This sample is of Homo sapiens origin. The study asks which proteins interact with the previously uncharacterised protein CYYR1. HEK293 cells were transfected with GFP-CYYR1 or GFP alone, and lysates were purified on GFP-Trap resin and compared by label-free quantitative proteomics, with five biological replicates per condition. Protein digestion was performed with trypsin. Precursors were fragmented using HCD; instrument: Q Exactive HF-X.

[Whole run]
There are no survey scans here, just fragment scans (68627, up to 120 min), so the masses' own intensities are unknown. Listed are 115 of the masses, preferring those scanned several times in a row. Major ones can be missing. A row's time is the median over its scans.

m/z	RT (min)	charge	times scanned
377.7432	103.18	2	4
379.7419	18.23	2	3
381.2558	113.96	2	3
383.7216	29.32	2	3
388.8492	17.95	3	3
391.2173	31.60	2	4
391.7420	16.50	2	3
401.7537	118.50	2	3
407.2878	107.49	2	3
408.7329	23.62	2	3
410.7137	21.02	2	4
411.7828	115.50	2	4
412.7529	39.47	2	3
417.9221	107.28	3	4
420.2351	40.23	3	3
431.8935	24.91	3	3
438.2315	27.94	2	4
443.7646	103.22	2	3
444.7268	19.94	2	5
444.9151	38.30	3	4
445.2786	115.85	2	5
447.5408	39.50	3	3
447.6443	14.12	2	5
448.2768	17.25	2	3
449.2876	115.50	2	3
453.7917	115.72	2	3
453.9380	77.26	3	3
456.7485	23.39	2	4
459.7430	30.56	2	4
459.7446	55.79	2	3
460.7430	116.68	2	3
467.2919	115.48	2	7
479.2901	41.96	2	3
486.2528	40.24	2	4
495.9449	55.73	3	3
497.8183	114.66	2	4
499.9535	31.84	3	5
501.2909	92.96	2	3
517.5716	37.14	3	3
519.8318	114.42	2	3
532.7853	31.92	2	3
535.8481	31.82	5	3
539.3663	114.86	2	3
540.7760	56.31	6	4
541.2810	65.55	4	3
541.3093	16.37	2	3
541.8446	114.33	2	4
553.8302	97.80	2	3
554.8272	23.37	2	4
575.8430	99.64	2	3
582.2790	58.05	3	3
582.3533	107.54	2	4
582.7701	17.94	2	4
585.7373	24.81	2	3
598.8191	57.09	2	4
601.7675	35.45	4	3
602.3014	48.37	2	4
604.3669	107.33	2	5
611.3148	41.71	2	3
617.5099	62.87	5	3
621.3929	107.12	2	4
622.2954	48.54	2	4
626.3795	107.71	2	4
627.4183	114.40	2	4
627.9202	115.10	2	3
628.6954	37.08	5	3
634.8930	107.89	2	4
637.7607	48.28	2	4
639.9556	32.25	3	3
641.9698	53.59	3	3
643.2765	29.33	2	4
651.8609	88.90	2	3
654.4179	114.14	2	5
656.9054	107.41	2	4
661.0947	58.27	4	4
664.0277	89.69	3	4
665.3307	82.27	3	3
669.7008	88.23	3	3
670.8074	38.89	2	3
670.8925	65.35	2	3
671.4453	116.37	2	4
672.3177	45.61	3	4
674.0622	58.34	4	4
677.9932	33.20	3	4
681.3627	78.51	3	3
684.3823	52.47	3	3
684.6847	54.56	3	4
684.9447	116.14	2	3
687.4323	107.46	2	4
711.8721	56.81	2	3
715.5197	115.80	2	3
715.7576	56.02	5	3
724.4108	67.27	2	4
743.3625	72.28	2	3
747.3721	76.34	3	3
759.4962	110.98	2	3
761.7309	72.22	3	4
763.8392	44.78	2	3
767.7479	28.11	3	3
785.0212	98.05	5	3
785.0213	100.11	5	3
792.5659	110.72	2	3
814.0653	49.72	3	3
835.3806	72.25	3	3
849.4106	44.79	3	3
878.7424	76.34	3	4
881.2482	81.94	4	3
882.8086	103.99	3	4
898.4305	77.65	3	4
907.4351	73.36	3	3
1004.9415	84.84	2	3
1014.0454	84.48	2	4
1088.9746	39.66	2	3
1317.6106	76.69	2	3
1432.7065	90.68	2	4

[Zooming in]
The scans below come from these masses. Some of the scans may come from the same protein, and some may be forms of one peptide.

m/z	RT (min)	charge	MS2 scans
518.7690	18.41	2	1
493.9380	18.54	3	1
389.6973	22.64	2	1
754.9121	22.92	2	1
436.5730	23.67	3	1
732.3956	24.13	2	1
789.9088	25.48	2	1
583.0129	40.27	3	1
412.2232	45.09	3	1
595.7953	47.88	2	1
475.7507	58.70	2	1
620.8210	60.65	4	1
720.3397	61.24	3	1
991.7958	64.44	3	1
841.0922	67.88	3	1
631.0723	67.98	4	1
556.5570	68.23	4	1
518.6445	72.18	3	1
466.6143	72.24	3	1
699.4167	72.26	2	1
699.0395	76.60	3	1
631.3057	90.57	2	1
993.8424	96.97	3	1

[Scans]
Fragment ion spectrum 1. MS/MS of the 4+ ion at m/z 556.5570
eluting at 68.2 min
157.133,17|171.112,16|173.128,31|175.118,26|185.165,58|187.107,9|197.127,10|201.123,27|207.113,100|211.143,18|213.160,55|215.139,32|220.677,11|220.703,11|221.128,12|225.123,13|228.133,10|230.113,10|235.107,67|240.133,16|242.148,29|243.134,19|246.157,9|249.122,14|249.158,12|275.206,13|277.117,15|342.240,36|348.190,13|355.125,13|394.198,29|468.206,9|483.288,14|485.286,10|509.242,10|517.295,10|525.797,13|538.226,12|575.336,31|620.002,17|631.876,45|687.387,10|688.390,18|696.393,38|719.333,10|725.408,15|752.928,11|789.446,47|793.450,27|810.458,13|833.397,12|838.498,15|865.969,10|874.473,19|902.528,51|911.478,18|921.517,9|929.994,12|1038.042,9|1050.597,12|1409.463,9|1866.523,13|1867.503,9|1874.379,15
Best candidate: AYIQENLELVEKGFSNLKK (prob. 99%)
From: C-1-tetrahydrofolate synthase, cytoplasmic (MTHFD1, P11586)
Fragment annotation:
- y5 3+, 197.127
- a2, 207.113
- b2, 235.107
- y2, 275.206
- b3, 348.190
- y9-NH3 2+, 517.295
- y9 2+, 525.797
- y10 2+, 575.336
- y11 2+, 631.876
- y12-H2O 2+, 687.387
- y12 2+, 696.393
- b6, 719.333
- y13 2+, 752.928
- y7, 793.450
- y15-NH3 2+, 865.969
- y15 2+, 874.473
- y16-NH3 2+, 929.994
- y9, 1050.597

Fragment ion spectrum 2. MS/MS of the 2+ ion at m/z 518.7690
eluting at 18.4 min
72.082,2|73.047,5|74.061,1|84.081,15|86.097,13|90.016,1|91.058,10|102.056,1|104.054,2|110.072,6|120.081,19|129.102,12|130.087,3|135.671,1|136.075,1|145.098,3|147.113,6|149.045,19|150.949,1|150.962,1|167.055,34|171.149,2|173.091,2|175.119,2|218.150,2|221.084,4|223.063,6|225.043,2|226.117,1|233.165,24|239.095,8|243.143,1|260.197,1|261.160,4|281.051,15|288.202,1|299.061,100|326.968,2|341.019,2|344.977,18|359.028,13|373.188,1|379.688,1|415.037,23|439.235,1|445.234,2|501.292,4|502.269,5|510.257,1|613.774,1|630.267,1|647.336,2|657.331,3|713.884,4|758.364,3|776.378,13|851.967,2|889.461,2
Best candidate: FIEENKEK (prob. 99%)
From: Structural maintenance of chromosomes protein 4 (SMC4, Q9NTJ3)
Fragment annotation:
- Imm-K-NH3, 84.081
- Imm-L/I, 86.097
- Imm-E, 102.056
- Imm-F, 120.081
- y1-H2O, 129.102
- y1-NH3, 130.087
- y1, 147.113
- a2, 233.165
- b2, 261.160
- y6-H2O 2+, 379.688
- y7 2+, 445.234
- prec-NH3 2+, 510.257
- y5, 647.336
- y6-H2O, 758.364
- y6, 776.378
- y7, 889.461

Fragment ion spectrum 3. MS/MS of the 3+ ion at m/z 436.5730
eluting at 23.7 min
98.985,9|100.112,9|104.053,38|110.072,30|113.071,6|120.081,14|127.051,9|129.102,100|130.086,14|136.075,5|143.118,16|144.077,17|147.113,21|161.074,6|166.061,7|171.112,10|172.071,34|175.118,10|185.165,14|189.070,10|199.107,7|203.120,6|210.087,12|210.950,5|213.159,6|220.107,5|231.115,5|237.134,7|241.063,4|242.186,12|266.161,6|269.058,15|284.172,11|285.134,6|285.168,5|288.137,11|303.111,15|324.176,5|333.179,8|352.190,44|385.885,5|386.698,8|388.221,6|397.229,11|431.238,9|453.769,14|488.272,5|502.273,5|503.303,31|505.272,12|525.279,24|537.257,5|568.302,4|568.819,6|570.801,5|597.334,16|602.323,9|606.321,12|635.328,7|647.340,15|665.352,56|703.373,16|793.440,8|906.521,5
Best candidate: NGMVLKPHFHK (prob. 99%)
From: Large ribosomal subunit protein eL13 (RPL13, P26373)
Fragment annotation:
- Imm-M, 104.053
- Imm-H, 110.072
- Imm-F, 120.081
- y1-H2O, 129.102
- y1-NH3, 130.086
- a2, 144.077
- y1, 147.113
- int GM-CO, 161.074
- b2, 172.071
- int VL-CO, 185.165
- int GM, 189.070
- int MV-CO, 203.120
- int VL, 213.159
- int MV, 231.115
- int LK, 242.186
- y2-H2O, 266.161
- y2, 284.172
- int HF, 285.134
- int GMV, 288.137
- b3, 303.111
- y5 2+, 333.179
- y6 2+, 397.229
- y3, 431.238
- y7 2+, 453.769
- y8 2+, 503.303
- y4, 568.302
- y9 2+, 568.819
- y10 2+, 597.334
- y5, 665.352
- y6, 793.440

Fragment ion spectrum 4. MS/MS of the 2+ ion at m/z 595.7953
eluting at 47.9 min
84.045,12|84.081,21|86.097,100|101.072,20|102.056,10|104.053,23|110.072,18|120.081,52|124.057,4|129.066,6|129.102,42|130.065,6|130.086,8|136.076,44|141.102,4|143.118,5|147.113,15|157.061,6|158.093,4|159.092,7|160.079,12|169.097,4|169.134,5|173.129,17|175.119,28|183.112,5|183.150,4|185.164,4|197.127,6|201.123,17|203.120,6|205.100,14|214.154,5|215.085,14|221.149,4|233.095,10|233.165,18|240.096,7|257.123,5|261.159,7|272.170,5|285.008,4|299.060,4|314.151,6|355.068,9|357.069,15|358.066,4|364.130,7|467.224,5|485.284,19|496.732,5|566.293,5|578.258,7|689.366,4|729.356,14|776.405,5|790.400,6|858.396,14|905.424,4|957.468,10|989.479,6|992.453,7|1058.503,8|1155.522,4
Best candidate: unidentified

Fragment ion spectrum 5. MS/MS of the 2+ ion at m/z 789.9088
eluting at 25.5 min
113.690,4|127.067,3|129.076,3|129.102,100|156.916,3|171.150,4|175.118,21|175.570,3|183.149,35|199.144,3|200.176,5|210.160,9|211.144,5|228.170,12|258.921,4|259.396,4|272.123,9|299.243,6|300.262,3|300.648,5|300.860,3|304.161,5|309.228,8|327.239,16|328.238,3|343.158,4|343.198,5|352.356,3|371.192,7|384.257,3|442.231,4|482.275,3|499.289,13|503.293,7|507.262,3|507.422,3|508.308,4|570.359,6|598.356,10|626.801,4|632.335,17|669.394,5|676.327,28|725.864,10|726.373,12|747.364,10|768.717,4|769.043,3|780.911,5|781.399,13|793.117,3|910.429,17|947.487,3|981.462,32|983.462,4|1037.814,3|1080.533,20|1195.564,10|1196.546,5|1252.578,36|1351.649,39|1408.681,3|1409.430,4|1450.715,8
Best candidate: KVVGDVAYDEAKER (prob. 99%)
From: C-1-tetrahydrofolate synthase, cytoplasmic (MTHFD1, P11586)
Fragment annotation:
- int VV-CO, 171.150
- y1, 175.118
- int VV, 199.144
- a2, 200.176
- b2-H2O, 210.160
- b2-NH3, 211.144
- b2, 228.170
- int VGD, 272.123
- a3, 299.243
- y2, 304.161
- b3-H2O, 309.228
- b3, 327.239
- int VVGD, 371.192
- b4, 384.257
- b5, 499.289
- y4, 503.293
- a6, 570.359
- b6, 598.356
- y11 2+, 626.801
- y5, 632.335
- b7, 669.394
- y12 2+, 676.327
- y13 2+, 725.864
- y6, 747.364
- prec-H2O 2+, 780.911
- prec-NH3 2+, 781.399
- y7, 910.429
- b9, 947.487
- y8, 981.462
- y9, 1080.533
- y10, 1195.564
- y11, 1252.578
- y12, 1351.649
- y13, 1450.715

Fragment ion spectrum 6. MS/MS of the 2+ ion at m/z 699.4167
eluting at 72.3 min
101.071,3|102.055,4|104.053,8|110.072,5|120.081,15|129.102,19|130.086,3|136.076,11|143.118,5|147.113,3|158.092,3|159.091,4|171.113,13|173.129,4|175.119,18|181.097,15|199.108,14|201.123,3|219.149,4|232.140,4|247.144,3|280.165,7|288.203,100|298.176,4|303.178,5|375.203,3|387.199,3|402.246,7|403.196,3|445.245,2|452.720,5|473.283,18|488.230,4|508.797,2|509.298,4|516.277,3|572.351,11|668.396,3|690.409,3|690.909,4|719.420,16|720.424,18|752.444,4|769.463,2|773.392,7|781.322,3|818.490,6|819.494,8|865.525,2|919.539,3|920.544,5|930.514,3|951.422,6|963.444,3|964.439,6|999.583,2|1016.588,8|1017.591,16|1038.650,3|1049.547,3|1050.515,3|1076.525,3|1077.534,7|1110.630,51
Best candidate: PTGFILPIRDIR (prob. 99%)
From: C-1-tetrahydrofolate synthase, cytoplasmic (MTHFD1, P11586)
Fragment annotation:
- Imm-F, 120.081
- y1-NH3, 158.092
- a2, 171.113
- y1, 175.119
- b2-H2O, 181.097
- b2, 199.108
- y2, 288.203
- a4, 375.203
- b4, 403.196
- b5, 516.277
- prec-H2O 2+, 690.409
- prec-NH3 2+, 690.909
- y6-NH3, 752.444
- y6, 769.463
- y7-NH3, 865.525
- b10, 1110.630

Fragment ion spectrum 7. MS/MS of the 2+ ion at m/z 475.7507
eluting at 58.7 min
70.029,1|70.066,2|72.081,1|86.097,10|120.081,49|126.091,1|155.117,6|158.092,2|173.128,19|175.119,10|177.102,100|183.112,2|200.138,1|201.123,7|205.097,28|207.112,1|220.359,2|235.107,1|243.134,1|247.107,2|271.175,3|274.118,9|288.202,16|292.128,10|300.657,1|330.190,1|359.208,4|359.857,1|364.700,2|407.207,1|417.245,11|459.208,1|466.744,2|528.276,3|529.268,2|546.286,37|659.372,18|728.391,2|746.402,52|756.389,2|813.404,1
Best candidate: GFSLEELR (prob. 99%)
From: Large ribosomal subunit protein eL13 (RPL13, P26373)
Fragment annotation:
- Imm-L/I, 86.097
- Imm-F, 120.081
- y1-NH3, 158.092
- int SL-CO, 173.128
- y1, 175.119
- a2, 177.102
- int SL-H2O, 183.112
- int SL, 201.123
- b2, 205.097
- int FS-CO, 207.112
- int FS, 235.107
- int LE, 243.134
- y2-NH3, 271.175
- b3-H2O, 274.118
- y2, 288.202
- b3, 292.128
- y5 2+, 330.190
- y6-H2O 2+, 364.700
- y3, 417.245
- int SLEE, 459.208
- prec-H2O 2+, 466.744
- y4-H2O, 528.276
- y4, 546.286
- y5, 659.372
- y6-H2O, 728.391
- y6, 746.402

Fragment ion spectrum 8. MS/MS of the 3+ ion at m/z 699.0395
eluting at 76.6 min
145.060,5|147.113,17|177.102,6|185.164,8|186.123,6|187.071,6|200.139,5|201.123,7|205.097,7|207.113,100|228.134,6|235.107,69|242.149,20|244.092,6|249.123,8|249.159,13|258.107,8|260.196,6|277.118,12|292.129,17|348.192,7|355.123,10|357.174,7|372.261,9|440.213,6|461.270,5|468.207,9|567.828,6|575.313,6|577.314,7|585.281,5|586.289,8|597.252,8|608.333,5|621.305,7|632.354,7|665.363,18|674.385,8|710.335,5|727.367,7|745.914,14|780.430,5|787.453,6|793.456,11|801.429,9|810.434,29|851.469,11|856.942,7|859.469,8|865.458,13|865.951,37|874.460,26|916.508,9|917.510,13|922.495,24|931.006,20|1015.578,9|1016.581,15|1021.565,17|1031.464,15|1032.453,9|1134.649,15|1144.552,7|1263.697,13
Against scan 1, this peptide measures about 128.10 Da lighter. Recurring here: scan 1's b2 and b3. Moved by the same mass, divided by the ion's charge: that scan's y7 to 665.363 (y6 here), y9 to 922.495 (y8 here), y11 2+ to 567.828 (y10 2+ here), y12 2+ to 632.354 (y11 2+ here), y15 2+ to 810.434 (y14 2+ here).
Best candidate: AYIQENLELVEKGFSNLK (prob. 99%)
From: C-1-tetrahydrofolate synthase, cytoplasmic (MTHFD1, P11586)
Fragment annotation:
- y1, 147.113
- int GF-CO, 177.102
- int KG, 186.123
- int NL-CO, 200.139
- int GF, 205.097
- a2, 207.113
- int NL, 228.134
- b2, 235.107
- int IQ, 242.149
- int EN, 244.092
- int QE, 258.107
- y2, 260.196
- int GFS, 292.129
- b3, 348.192
- int ENL, 357.174
- y4, 461.270
- y10 2+, 567.828
- y5, 608.333
- y11 2+, 632.354
- y6, 665.363
- y13 2+, 745.914
- y7, 793.456
- y14-H2O 2+, 801.429
- y14 2+, 810.434
- y15-H2O 2+, 865.458
- y15-NH3 2+, 865.951
- y15 2+, 874.460
- y8, 922.495
- y16 2+, 931.006
- y9, 1021.565
- y10, 1134.649
- y11, 1263.697

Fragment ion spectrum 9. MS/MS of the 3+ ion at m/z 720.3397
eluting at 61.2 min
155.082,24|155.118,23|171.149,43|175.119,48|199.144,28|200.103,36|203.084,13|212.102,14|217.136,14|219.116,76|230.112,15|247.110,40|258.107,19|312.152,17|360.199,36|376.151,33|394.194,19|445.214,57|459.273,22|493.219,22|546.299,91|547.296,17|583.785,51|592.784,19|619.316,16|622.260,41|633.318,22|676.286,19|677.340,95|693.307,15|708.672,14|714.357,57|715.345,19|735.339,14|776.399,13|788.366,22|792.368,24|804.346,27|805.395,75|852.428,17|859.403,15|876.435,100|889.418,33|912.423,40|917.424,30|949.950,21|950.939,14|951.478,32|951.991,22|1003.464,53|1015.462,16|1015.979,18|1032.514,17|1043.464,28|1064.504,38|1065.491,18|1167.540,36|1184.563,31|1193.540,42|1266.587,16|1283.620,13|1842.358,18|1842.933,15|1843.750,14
Best candidate: TAIHTAAMDMLGGPGIESQCR (prob. 90%)
From: Hydroxysteroid dehydrogenase-like protein 2 (HSDL2, Q6YN16)
Fragment annotation:
- b2-H2O, 155.082
- y1, 175.119
- int GGP, 212.102
- y4 2+, 247.110
- y8 2+, 445.214
- y4, 493.219
- y5, 622.260
- y6, 735.339
- y7, 792.368
- y8, 889.418
- b9, 912.423
- y10, 1003.464
- b10, 1043.464

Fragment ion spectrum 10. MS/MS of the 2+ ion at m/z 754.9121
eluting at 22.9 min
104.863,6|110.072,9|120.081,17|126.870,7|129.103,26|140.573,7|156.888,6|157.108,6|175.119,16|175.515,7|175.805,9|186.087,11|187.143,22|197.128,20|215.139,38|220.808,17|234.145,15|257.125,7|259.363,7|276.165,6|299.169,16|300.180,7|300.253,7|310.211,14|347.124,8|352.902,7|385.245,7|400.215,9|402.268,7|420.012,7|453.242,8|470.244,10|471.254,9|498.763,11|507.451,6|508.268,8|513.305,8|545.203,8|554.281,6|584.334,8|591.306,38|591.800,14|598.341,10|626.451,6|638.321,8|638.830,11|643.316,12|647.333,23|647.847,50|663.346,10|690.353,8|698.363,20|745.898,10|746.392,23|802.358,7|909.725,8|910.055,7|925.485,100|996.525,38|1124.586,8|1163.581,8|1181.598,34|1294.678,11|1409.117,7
Best candidate: ITIGQAPTEKGHTR (prob. 99%)
From: C-1-tetrahydrofolate synthase, cytoplasmic (MTHFD1, P11586)
Fragment annotation:
- Imm-H, 110.072
- y1-H2O, 157.108
- y1, 175.119
- int GQ, 186.087
- a2, 187.143
- b2-H2O, 197.128
- b2, 215.139
- int GQA, 257.125
- y2, 276.165
- int IGQ, 299.169
- b3-H2O, 310.211
- b4, 385.245
- y4, 470.244
- y9 2+, 498.763
- b5, 513.305
- y10-NH3 2+, 554.281
- b6, 584.334
- y11 2+, 591.306
- y5, 598.341
- y12-H2O 2+, 638.830
- y12 2+, 647.847
- y13 2+, 698.363
- prec-H2O 2+, 745.898
- prec-NH3 2+, 746.392
- y8, 925.485
- y9, 996.525
- y10, 1124.586
- y11-H2O, 1163.581
- y11, 1181.598
- y12, 1294.678

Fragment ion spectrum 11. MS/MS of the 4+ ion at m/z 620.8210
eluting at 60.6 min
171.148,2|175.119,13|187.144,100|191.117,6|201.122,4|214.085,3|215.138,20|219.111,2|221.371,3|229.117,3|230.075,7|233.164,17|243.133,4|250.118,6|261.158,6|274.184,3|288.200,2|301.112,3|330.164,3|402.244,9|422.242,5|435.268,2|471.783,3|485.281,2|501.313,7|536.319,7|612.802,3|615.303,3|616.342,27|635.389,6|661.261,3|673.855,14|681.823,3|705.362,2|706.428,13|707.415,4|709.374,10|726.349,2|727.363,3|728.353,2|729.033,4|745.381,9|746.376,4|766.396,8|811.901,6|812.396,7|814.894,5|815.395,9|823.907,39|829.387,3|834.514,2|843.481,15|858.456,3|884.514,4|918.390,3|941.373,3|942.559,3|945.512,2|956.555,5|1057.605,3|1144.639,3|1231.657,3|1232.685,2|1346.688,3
Best candidate: FIEENKEKFTQLDLEDVQVR (prob. 90%)
From: Structural maintenance of chromosomes protein 4 (SMC4, Q9NTJ3)
Fragment annotation:
- y1, 175.119
- a2, 233.164
- b2, 261.158
- y2, 274.184
- y3, 402.244
- y4, 501.313
- y5, 616.342
- y6-H2O, 727.363
- y6-NH3, 728.353
- y6, 745.381
- b13 2+, 811.901
- b13 2+ 13C, 812.396
- y7, 858.456

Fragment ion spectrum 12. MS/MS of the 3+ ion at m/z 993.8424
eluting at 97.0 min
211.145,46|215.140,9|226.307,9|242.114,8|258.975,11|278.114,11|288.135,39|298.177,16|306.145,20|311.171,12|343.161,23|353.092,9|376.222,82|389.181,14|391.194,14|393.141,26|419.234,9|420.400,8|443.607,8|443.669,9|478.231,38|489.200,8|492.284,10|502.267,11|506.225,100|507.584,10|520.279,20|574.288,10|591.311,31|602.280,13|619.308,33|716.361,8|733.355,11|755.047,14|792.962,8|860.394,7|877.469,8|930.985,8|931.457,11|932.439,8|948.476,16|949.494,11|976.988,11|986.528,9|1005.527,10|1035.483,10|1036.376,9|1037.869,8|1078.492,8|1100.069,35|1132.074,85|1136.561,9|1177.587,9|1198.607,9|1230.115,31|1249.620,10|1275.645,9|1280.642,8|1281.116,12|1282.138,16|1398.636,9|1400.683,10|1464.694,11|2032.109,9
Best candidate: ASFITPVPGGVGPMTVAM(+15.99)LMQSTVESAKR picked at isotope +1 (prob. 65%) or ASFITPVPGGVGPM(+15.99)TVAMLMQSTVESAKR picked at isotope +1 (prob. 20%) or ASFITPVPGGVGPMTVAMLM(+15.99)QSTVESAKR picked at isotope +1 (prob. 5%)
The site of the modification is ambiguous.
From: C-1-tetrahydrofolate synthase, cytoplasmic (MTHFD1, P11586)
Fragment annotation for the first candidate:
- b3-H2O, 288.135
- int TPV, 298.177
- b3, 306.145
- int VPGG, 311.171
- b4, 419.234
- a5, 492.284
- b5-H2O, 502.267
- b5, 520.279
- y8, 877.469
- y17 2+, 948.476
- y18 2+, 976.988
- y9, 1005.527
- y22-CH4SO 2+, 1100.069
- y22 2+, 1132.074
- y10, 1136.561
- y24 2+, 1230.115
- y25 2+, 1280.642

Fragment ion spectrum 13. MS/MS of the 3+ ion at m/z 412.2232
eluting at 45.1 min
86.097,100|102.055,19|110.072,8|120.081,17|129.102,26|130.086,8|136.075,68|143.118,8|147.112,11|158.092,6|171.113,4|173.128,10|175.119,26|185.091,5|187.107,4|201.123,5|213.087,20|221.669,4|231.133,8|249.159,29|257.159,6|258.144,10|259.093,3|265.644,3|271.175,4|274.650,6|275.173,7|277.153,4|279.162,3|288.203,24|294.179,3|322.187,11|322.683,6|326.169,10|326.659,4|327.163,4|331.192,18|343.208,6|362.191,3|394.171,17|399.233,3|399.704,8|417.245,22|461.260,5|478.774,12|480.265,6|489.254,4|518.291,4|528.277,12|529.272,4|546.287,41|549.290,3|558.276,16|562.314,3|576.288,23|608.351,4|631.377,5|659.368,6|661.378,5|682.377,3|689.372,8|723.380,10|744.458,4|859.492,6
Against scan 7, this peptide measures about 284.16 Da heavier. Shared peaks include scan 7's y1, y2, y3, y4 and y5. Moved by the same mass: scan 7's b2 to 489.254 (b5 here), b3 to 576.288 (b6 here).
Best candidate: AGRGFSLEELR (prob. 99%)
From: Large ribosomal subunit protein eL13 (RPL13, P26373)
Fragment annotation:
- Imm-L/I, 86.097
- Imm-E, 102.055
- Imm-F, 120.081
- y1-NH3, 158.092
- int SL-CO, 173.128
- y1, 175.119
- int SL, 201.123
- int EE, 259.093
- y2-NH3, 271.175
- y2, 288.203
- y3-H2O, 399.233
- y3, 417.245
- a5, 461.260
- b5, 489.254
- y4-H2O, 528.277
- y4, 546.287
- b6-H2O, 558.276
- b6, 576.288
- y5, 659.368
- a7, 661.378
- b7, 689.372

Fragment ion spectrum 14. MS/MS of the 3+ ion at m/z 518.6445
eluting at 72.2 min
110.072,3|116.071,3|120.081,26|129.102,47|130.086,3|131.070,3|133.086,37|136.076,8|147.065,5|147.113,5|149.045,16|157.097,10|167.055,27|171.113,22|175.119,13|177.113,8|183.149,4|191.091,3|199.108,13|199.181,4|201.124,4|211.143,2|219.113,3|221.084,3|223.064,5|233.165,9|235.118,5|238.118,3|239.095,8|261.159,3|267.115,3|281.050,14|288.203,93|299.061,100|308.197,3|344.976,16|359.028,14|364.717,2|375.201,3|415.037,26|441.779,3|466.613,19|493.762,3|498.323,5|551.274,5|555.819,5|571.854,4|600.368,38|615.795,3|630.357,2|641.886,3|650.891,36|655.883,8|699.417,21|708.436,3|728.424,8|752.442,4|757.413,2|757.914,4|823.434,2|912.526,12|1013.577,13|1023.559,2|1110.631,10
Best candidate: GVPTGFILPIRDIR (prob. 99%)
From: C-1-tetrahydrofolate synthase, cytoplasmic (MTHFD1, P11586)
Fragment annotation:
- Imm-F, 120.081
- a2, 129.102
- b2, 157.097
- y1, 175.119
- y2, 288.203
- y7 2+, 441.779
- y12 3+, 466.613
- y8 2+, 498.323
- y9 2+, 571.854
- y10 2+, 600.368
- y11-H2O 2+, 641.886
- y11 2+, 650.891
- y12 2+, 699.417
- y6-NH3, 752.442

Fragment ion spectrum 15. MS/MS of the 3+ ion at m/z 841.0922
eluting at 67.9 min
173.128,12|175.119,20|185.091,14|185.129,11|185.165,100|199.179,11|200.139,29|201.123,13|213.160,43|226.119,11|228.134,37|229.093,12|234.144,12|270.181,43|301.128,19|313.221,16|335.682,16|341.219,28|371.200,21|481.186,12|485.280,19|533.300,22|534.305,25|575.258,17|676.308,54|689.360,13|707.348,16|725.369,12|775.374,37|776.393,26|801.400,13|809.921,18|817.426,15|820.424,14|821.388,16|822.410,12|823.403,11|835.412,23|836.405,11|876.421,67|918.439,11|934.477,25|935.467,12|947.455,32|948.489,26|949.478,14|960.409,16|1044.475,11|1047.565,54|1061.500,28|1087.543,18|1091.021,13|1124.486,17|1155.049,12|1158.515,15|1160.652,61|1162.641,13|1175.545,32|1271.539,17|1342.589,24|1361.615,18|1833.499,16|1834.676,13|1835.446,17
Best candidate: IVGAPMHDLLLWNNATVTTCHSK (prob. 99%)
From: C-1-tetrahydrofolate synthase, cytoplasmic (MTHFD1, P11586)
Fragment annotation:
- int TV-CO, 173.128
- a2, 185.165
- int TV, 201.123
- b2, 213.160
- int GAP, 226.119
- int VGA, 228.134
- y4-NH3 2+, 229.093
- y2, 234.144
- b3, 270.181
- int WN, 301.128
- a4, 313.221
- b4, 341.219
- y3, 371.200
- int PMHD, 481.186
- y5, 575.258
- y6, 676.308
- int PMHDLL, 707.348
- y7, 775.374
- b8, 821.388
- prec-NH3 3+, 835.412
- y8, 876.421
- b9, 934.477
- y9, 947.455
- y10-NH3, 1044.475
- b10, 1047.565
- y10, 1061.500
- y19 2+, 1091.021
- y21 2+, 1155.049
- y11-NH3, 1158.515
- b11, 1160.652
- y11, 1175.545
- y12, 1361.615

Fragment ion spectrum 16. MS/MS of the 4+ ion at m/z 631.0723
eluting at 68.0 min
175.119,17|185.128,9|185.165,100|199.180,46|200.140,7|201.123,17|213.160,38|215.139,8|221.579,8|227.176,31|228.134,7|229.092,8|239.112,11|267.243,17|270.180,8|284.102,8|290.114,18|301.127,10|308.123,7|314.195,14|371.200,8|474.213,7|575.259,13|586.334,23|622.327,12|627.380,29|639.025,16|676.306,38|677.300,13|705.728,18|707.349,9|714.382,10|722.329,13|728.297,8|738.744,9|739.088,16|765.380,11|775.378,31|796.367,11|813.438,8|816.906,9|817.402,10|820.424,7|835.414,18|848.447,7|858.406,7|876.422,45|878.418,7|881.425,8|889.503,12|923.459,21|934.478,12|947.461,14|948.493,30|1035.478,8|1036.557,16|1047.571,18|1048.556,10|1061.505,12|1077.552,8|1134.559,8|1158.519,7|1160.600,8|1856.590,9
Same neutral mass as scan 15, at another charge and at about the same time. The peaks in common include that scan's b10, y3, y5, y6, y7, y8, y9 and y10.
Best candidate: IVGAPMHDLLLWNNATVTTCHSK (prob. 99%)
From: C-1-tetrahydrofolate synthase, cytoplasmic (MTHFD1, P11586)
Fragment annotation:
- a2, 185.165
- b2, 213.160
- int VGA, 228.134
- y4-NH3 2+, 229.092
- b3, 270.180
- y3, 371.200
- y4, 474.213
- y5, 575.259
- y6, 676.306
- int PMHDLL, 707.349
- y7, 775.378
- y8-H2O, 858.406
- y8, 876.422
- b9, 934.478
- y9, 947.461
- b10, 1047.571
- y10, 1061.505
- y11-NH3, 1158.519

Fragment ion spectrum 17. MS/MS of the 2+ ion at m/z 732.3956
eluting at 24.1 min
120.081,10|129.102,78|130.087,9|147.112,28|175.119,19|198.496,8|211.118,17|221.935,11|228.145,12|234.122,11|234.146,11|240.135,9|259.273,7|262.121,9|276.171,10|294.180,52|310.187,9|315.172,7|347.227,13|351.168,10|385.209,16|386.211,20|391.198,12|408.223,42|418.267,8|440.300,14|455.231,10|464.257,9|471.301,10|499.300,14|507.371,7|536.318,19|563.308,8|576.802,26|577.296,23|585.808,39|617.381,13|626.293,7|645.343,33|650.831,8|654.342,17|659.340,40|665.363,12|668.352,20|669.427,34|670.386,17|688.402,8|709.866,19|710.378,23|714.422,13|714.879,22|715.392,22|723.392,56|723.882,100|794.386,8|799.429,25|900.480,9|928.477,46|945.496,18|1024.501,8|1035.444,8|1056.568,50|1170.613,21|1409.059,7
Best candidate: ARVITEEEKNFK (prob. 99%)
From: Large ribosomal subunit protein eL13 (RPL13, P26373)
Fragment annotation:
- Imm-F, 120.081
- y1-H2O, 129.102
- y1-NH3, 130.087
- y1, 147.112
- b2-NH3, 211.118
- b2, 228.145
- int NF-CO, 234.122
- int NF, 262.121
- y2-H2O, 276.171
- y2, 294.180
- b3-NH3, 310.187
- y3-NH3, 391.198
- y3, 408.223
- b4, 440.300
- y4, 536.318
- b10-H2O 2+, 576.802
- b10-NH3 2+, 577.296
- b10 2+, 585.808
- b11-NH3 2+, 650.831
- b11 2+, 659.340
- y5, 665.363
- b6, 670.386
- prec-H2O 2+, 723.392
- prec-NH3 2+, 723.882
- b7, 799.429
- a8, 900.480
- b8, 928.477
- y8, 1024.501
- b9, 1056.568
- b10, 1170.613

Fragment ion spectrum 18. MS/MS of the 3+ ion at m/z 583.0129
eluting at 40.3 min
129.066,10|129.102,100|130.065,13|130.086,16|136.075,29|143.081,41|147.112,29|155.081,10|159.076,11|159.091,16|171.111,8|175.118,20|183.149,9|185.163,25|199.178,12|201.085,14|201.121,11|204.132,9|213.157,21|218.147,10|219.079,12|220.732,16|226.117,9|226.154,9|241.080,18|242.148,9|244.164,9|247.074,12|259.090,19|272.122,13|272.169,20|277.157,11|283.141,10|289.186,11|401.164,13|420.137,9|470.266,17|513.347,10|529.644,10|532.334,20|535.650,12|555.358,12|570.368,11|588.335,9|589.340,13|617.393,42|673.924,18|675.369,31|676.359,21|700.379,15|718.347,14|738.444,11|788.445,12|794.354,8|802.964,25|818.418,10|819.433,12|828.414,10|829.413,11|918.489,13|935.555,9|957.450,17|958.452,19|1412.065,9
Best candidate: AAEEIGIKATHIKLPR (prob. 99%)
From: C-1-tetrahydrofolate synthase, cytoplasmic (MTHFD1, P11586)
Fragment annotation:
- b2, 143.081
- y1, 175.118
- b3, 272.122
- y2, 272.169
- b4, 401.164
- y4, 513.347
- y9 2+, 532.334
- y14 3+, 535.650
- y11 2+, 617.393
- y12 2+, 673.924
- b14 2+, 738.444
- y14 2+, 802.964
- y8, 935.555

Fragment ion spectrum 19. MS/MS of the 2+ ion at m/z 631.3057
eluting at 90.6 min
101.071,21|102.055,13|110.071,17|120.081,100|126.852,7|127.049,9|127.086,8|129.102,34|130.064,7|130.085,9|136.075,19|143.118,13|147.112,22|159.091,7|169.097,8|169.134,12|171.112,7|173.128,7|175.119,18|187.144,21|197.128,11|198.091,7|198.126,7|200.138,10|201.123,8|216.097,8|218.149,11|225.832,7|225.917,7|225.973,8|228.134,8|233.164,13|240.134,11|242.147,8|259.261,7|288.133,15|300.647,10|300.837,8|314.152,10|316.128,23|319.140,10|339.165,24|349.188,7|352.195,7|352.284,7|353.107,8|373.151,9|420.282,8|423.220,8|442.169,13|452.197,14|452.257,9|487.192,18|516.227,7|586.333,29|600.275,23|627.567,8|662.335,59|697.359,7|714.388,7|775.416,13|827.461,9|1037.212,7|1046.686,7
Best candidate: (-17.03)-QGFGNLPICMAK (prob. 99%)
From: C-1-tetrahydrofolate synthase, cytoplasmic (MTHFD1, P11586) (or a close relative)
Fragment annotation:
- Imm-Q, 101.071
- Imm-F, 120.081
- y1-H2O, 129.102
- y1-NH3, 130.085
- y1, 147.112
- y2-H2O, 200.138
- y2-NH3, 201.123
- y2, 218.149
- a3, 288.133
- int PIC, 314.152
- b3, 316.128
- int FGN, 319.140
- y3, 349.188
- b4, 373.151
- y4, 452.197
- b5, 487.192
- int PICMA, 516.227
- b6, 600.275
- y6, 662.335
- y7, 775.416

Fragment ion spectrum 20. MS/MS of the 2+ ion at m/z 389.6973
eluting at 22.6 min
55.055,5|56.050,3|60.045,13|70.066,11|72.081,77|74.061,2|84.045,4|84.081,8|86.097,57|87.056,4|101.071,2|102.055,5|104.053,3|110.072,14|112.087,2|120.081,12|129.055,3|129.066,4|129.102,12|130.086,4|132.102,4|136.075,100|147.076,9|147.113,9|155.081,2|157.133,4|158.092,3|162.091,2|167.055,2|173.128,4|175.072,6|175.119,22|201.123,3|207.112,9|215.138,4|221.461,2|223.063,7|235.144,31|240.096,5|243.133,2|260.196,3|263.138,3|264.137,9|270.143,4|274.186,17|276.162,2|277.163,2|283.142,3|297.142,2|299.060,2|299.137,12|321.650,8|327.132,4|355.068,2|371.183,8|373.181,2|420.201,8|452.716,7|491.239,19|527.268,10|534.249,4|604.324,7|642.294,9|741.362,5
Best candidate: SSLAMNR (prob. 95%)
From: Structural maintenance of chromosomes protein 4 (SMC4, Q9NTJ3)
Fragment annotation:
- a1, 60.045
- Imm-L/I, 86.097
- Imm-N, 87.056
- Imm-M, 104.053
- Imm-R-NH3, 112.087
- a2, 147.076
- y1-NH3, 158.092
- b2, 175.072
- y1, 175.119
- b3-H2O, 270.143
- y3, 420.201
- y4, 491.239
- y5, 604.324

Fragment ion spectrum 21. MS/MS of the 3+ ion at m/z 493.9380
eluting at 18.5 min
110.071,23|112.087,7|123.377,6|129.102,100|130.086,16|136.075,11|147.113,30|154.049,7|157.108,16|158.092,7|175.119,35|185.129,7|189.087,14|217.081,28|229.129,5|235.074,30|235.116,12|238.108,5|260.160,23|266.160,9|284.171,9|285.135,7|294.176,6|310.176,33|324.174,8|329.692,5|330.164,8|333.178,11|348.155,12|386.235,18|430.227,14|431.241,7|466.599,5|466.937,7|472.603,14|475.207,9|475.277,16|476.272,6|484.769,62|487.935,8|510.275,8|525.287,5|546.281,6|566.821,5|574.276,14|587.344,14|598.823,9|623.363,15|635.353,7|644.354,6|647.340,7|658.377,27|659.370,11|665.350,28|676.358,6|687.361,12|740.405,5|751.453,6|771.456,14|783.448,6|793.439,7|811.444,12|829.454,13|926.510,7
Against scan 3, this peptide measures about 172.10 Da heavier. Shared peaks include scan 3's y1, y2, y3, y5, y5 2+ and y6. Moved by the same mass: scan 3's b3 to 475.207 (b4 here).
Best candidate: RNGM(+15.99)VLKPHFHK (prob. 99%)
From: Large ribosomal subunit protein eL13 (RPL13, P26373)
Fragment annotation:
- Imm-H, 110.071
- Imm-R-NH3, 112.087
- y1-H2O, 129.102
- y1-NH3, 130.086
- y1, 147.113
- b4 2+, 238.108
- y2-H2O, 266.160
- y2, 284.171
- y5 2+, 333.178
- y3, 431.241
- prec-CH4SO 3+, 472.603
- b4, 475.207
- prec-H2O 3+, 487.935
- b5-CH4SO, 510.275
- b9 2+, 525.287
- a5, 546.281
- b5, 574.276
- b10 2+, 598.823
- b6-CH4SO, 623.363
- y5, 665.350
- b6, 687.361
- prec 2+, 740.405
- b7-CH4SO, 751.453
- y6, 793.439

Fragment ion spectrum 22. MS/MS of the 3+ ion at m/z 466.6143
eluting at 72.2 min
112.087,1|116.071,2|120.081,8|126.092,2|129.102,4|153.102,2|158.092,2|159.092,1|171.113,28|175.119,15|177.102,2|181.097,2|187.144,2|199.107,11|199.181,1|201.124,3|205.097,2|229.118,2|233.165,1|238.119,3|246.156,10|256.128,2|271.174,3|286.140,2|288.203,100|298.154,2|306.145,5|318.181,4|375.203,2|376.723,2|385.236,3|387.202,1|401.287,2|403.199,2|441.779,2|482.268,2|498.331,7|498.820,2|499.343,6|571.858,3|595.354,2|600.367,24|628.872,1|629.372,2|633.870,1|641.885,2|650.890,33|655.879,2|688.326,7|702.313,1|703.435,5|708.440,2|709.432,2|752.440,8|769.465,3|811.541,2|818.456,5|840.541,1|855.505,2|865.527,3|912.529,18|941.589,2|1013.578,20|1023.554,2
The same neutral mass as scan 6, in a different charge state and at about the same time. Shared peaks include that scan's b2, b4, y1, y2 and y6.
Best candidate: PTGFILPIRDIR (prob. 99%)
From: C-1-tetrahydrofolate synthase, cytoplasmic (MTHFD1, P11586)
Fragment annotation:
- Imm-R-NH3, 112.087
- Imm-F, 120.081
- y1-NH3, 158.092
- a2, 171.113
- y1, 175.119
- int GF-CO, 177.102
- b2-H2O, 181.097
- b2, 199.107
- int DI-CO, 201.124
- int GF, 205.097
- int DI, 229.118
- b3-H2O, 238.119
- b3, 256.128
- y2-NH3, 271.174
- y2, 288.203
- int TGF, 306.145
- int GFI, 318.181
- a4, 375.203
- y6-NH3 2+, 376.723
- y6 2+, 385.236
- b4, 403.199
- y7 2+, 441.779
- y8 2+, 498.331
- y9 2+, 571.858
- int PIRDI, 595.354
- y10 2+, 600.367
- b6, 629.372
- y11-H2O 2+, 641.885
- y11 2+, 650.890
- y6-NH3, 752.440
- y6, 769.465
- y7-NH3, 865.527

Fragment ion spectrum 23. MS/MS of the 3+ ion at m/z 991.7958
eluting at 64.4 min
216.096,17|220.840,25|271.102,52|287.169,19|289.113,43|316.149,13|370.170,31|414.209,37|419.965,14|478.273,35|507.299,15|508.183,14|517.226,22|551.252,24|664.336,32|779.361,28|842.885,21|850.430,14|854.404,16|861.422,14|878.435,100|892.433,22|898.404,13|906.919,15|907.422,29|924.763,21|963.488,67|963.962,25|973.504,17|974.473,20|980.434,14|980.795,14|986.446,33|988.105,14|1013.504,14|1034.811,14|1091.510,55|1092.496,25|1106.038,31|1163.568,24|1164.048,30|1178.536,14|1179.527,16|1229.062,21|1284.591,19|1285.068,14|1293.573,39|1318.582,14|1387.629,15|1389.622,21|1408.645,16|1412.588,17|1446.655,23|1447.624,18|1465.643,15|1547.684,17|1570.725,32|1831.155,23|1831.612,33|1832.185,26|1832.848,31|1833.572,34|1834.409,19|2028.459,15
Best candidate: SNSVEMDWVLKHTGPNSPDTANDGFVR (prob. 99%)
From: Heterogeneous nuclear ribonucleoprotein H2 (HNRNPH2, P55795)
Fragment annotation:
- b3-H2O, 271.102
- b3, 289.113
- int SVE, 316.149
- b4-H2O, 370.170
- y4, 478.273
- b5, 517.226
- y16 2+, 842.885
- y8-H2O, 861.422
- y17-NH3 2+, 898.404
- y17 2+, 906.919
- y17 2+ 13C, 907.422
- y25 3+, 924.763
- y18 2+, 963.488
- y10, 1091.510
- y20 2+, 1106.038
- y21 2+, 1163.568
- y11, 1178.536
- y22 2+, 1229.062
- y23-H2O 2+, 1284.591
- y23-NH3 2+, 1285.068
- y23 2+, 1293.573
- y13, 1389.622
- b12-H2O, 1408.645
- y14, 1446.655
- y15, 1547.684

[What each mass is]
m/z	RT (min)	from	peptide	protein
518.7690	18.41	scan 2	FIEENKEK	SMC4
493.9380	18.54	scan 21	RNGM(+15.99)VLKPHFHK	RPL13
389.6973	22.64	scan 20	SSLAMNR	SMC4
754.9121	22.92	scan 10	ITIGQAPTEKGHTR	MTHFD1
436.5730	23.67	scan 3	NGMVLKPHFHK	RPL13
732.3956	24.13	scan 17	ARVITEEEKNFK	RPL13
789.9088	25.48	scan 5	KVVGDVAYDEAKER	MTHFD1
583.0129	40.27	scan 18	AAEEIGIKATHIKLPR	MTHFD1
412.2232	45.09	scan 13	AGRGFSLEELR	RPL13
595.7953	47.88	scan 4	no label	-
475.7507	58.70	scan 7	GFSLEELR	RPL13
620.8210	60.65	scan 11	FIEENKEKFTQLDLEDVQVR	SMC4
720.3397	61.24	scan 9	TAIHTAAMDMLGGPGIESQCR	HSDL2
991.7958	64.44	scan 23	SNSVEMDWVLKHTGPNSPDTANDGFVR	HNRNPH2
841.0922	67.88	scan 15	IVGAPMHDLLLWNNATVTTCHSK	MTHFD1
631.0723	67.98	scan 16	IVGAPMHDLLLWNNATVTTCHSK	MTHFD1
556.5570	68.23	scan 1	AYIQENLELVEKGFSNLKK	MTHFD1
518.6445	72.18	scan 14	GVPTGFILPIRDIR	MTHFD1
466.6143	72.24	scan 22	PTGFILPIRDIR	MTHFD1
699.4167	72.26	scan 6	PTGFILPIRDIR	MTHFD1
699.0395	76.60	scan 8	AYIQENLELVEKGFSNLK	MTHFD1
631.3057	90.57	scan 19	(-17.03)-QGFGNLPICMAK	MTHFD1 (or a close relative)
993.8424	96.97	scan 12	ASFITPVPGGVGPMTVAM(+15.99)LMQSTVESAKR picked at isotope +1 (site uncertain)	MTHFD1

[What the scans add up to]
- Scans 1, 5, 6, 8, 10, 12, 14, 15, 16, 18, 19 and 22: 10 peptides of C-1-tetrahydrofolate synthase, cytoplasmic (MTHFD1, P11586). These scans cover residues 59-74, 176-198, 251-293, 544-557, 722-740, 855-866 and 879-892 of its 935 residues. 1 of the peptides could also come from a close relative.
- Scans 2, 11 and 20: 3 peptides of Structural maintenance of chromosomes protein 4 (SMC4, Q9NTJ3). These scans cover residues 382-401 and 588-594 of its 1288 residues.
- Scans 3, 7, 13, 17 and 21: 5 peptides of Large ribosomal subunit protein eL13 (RPL13, P26373). These scans cover residues 5-16, 72-82 and 166-177 of its 211 residues.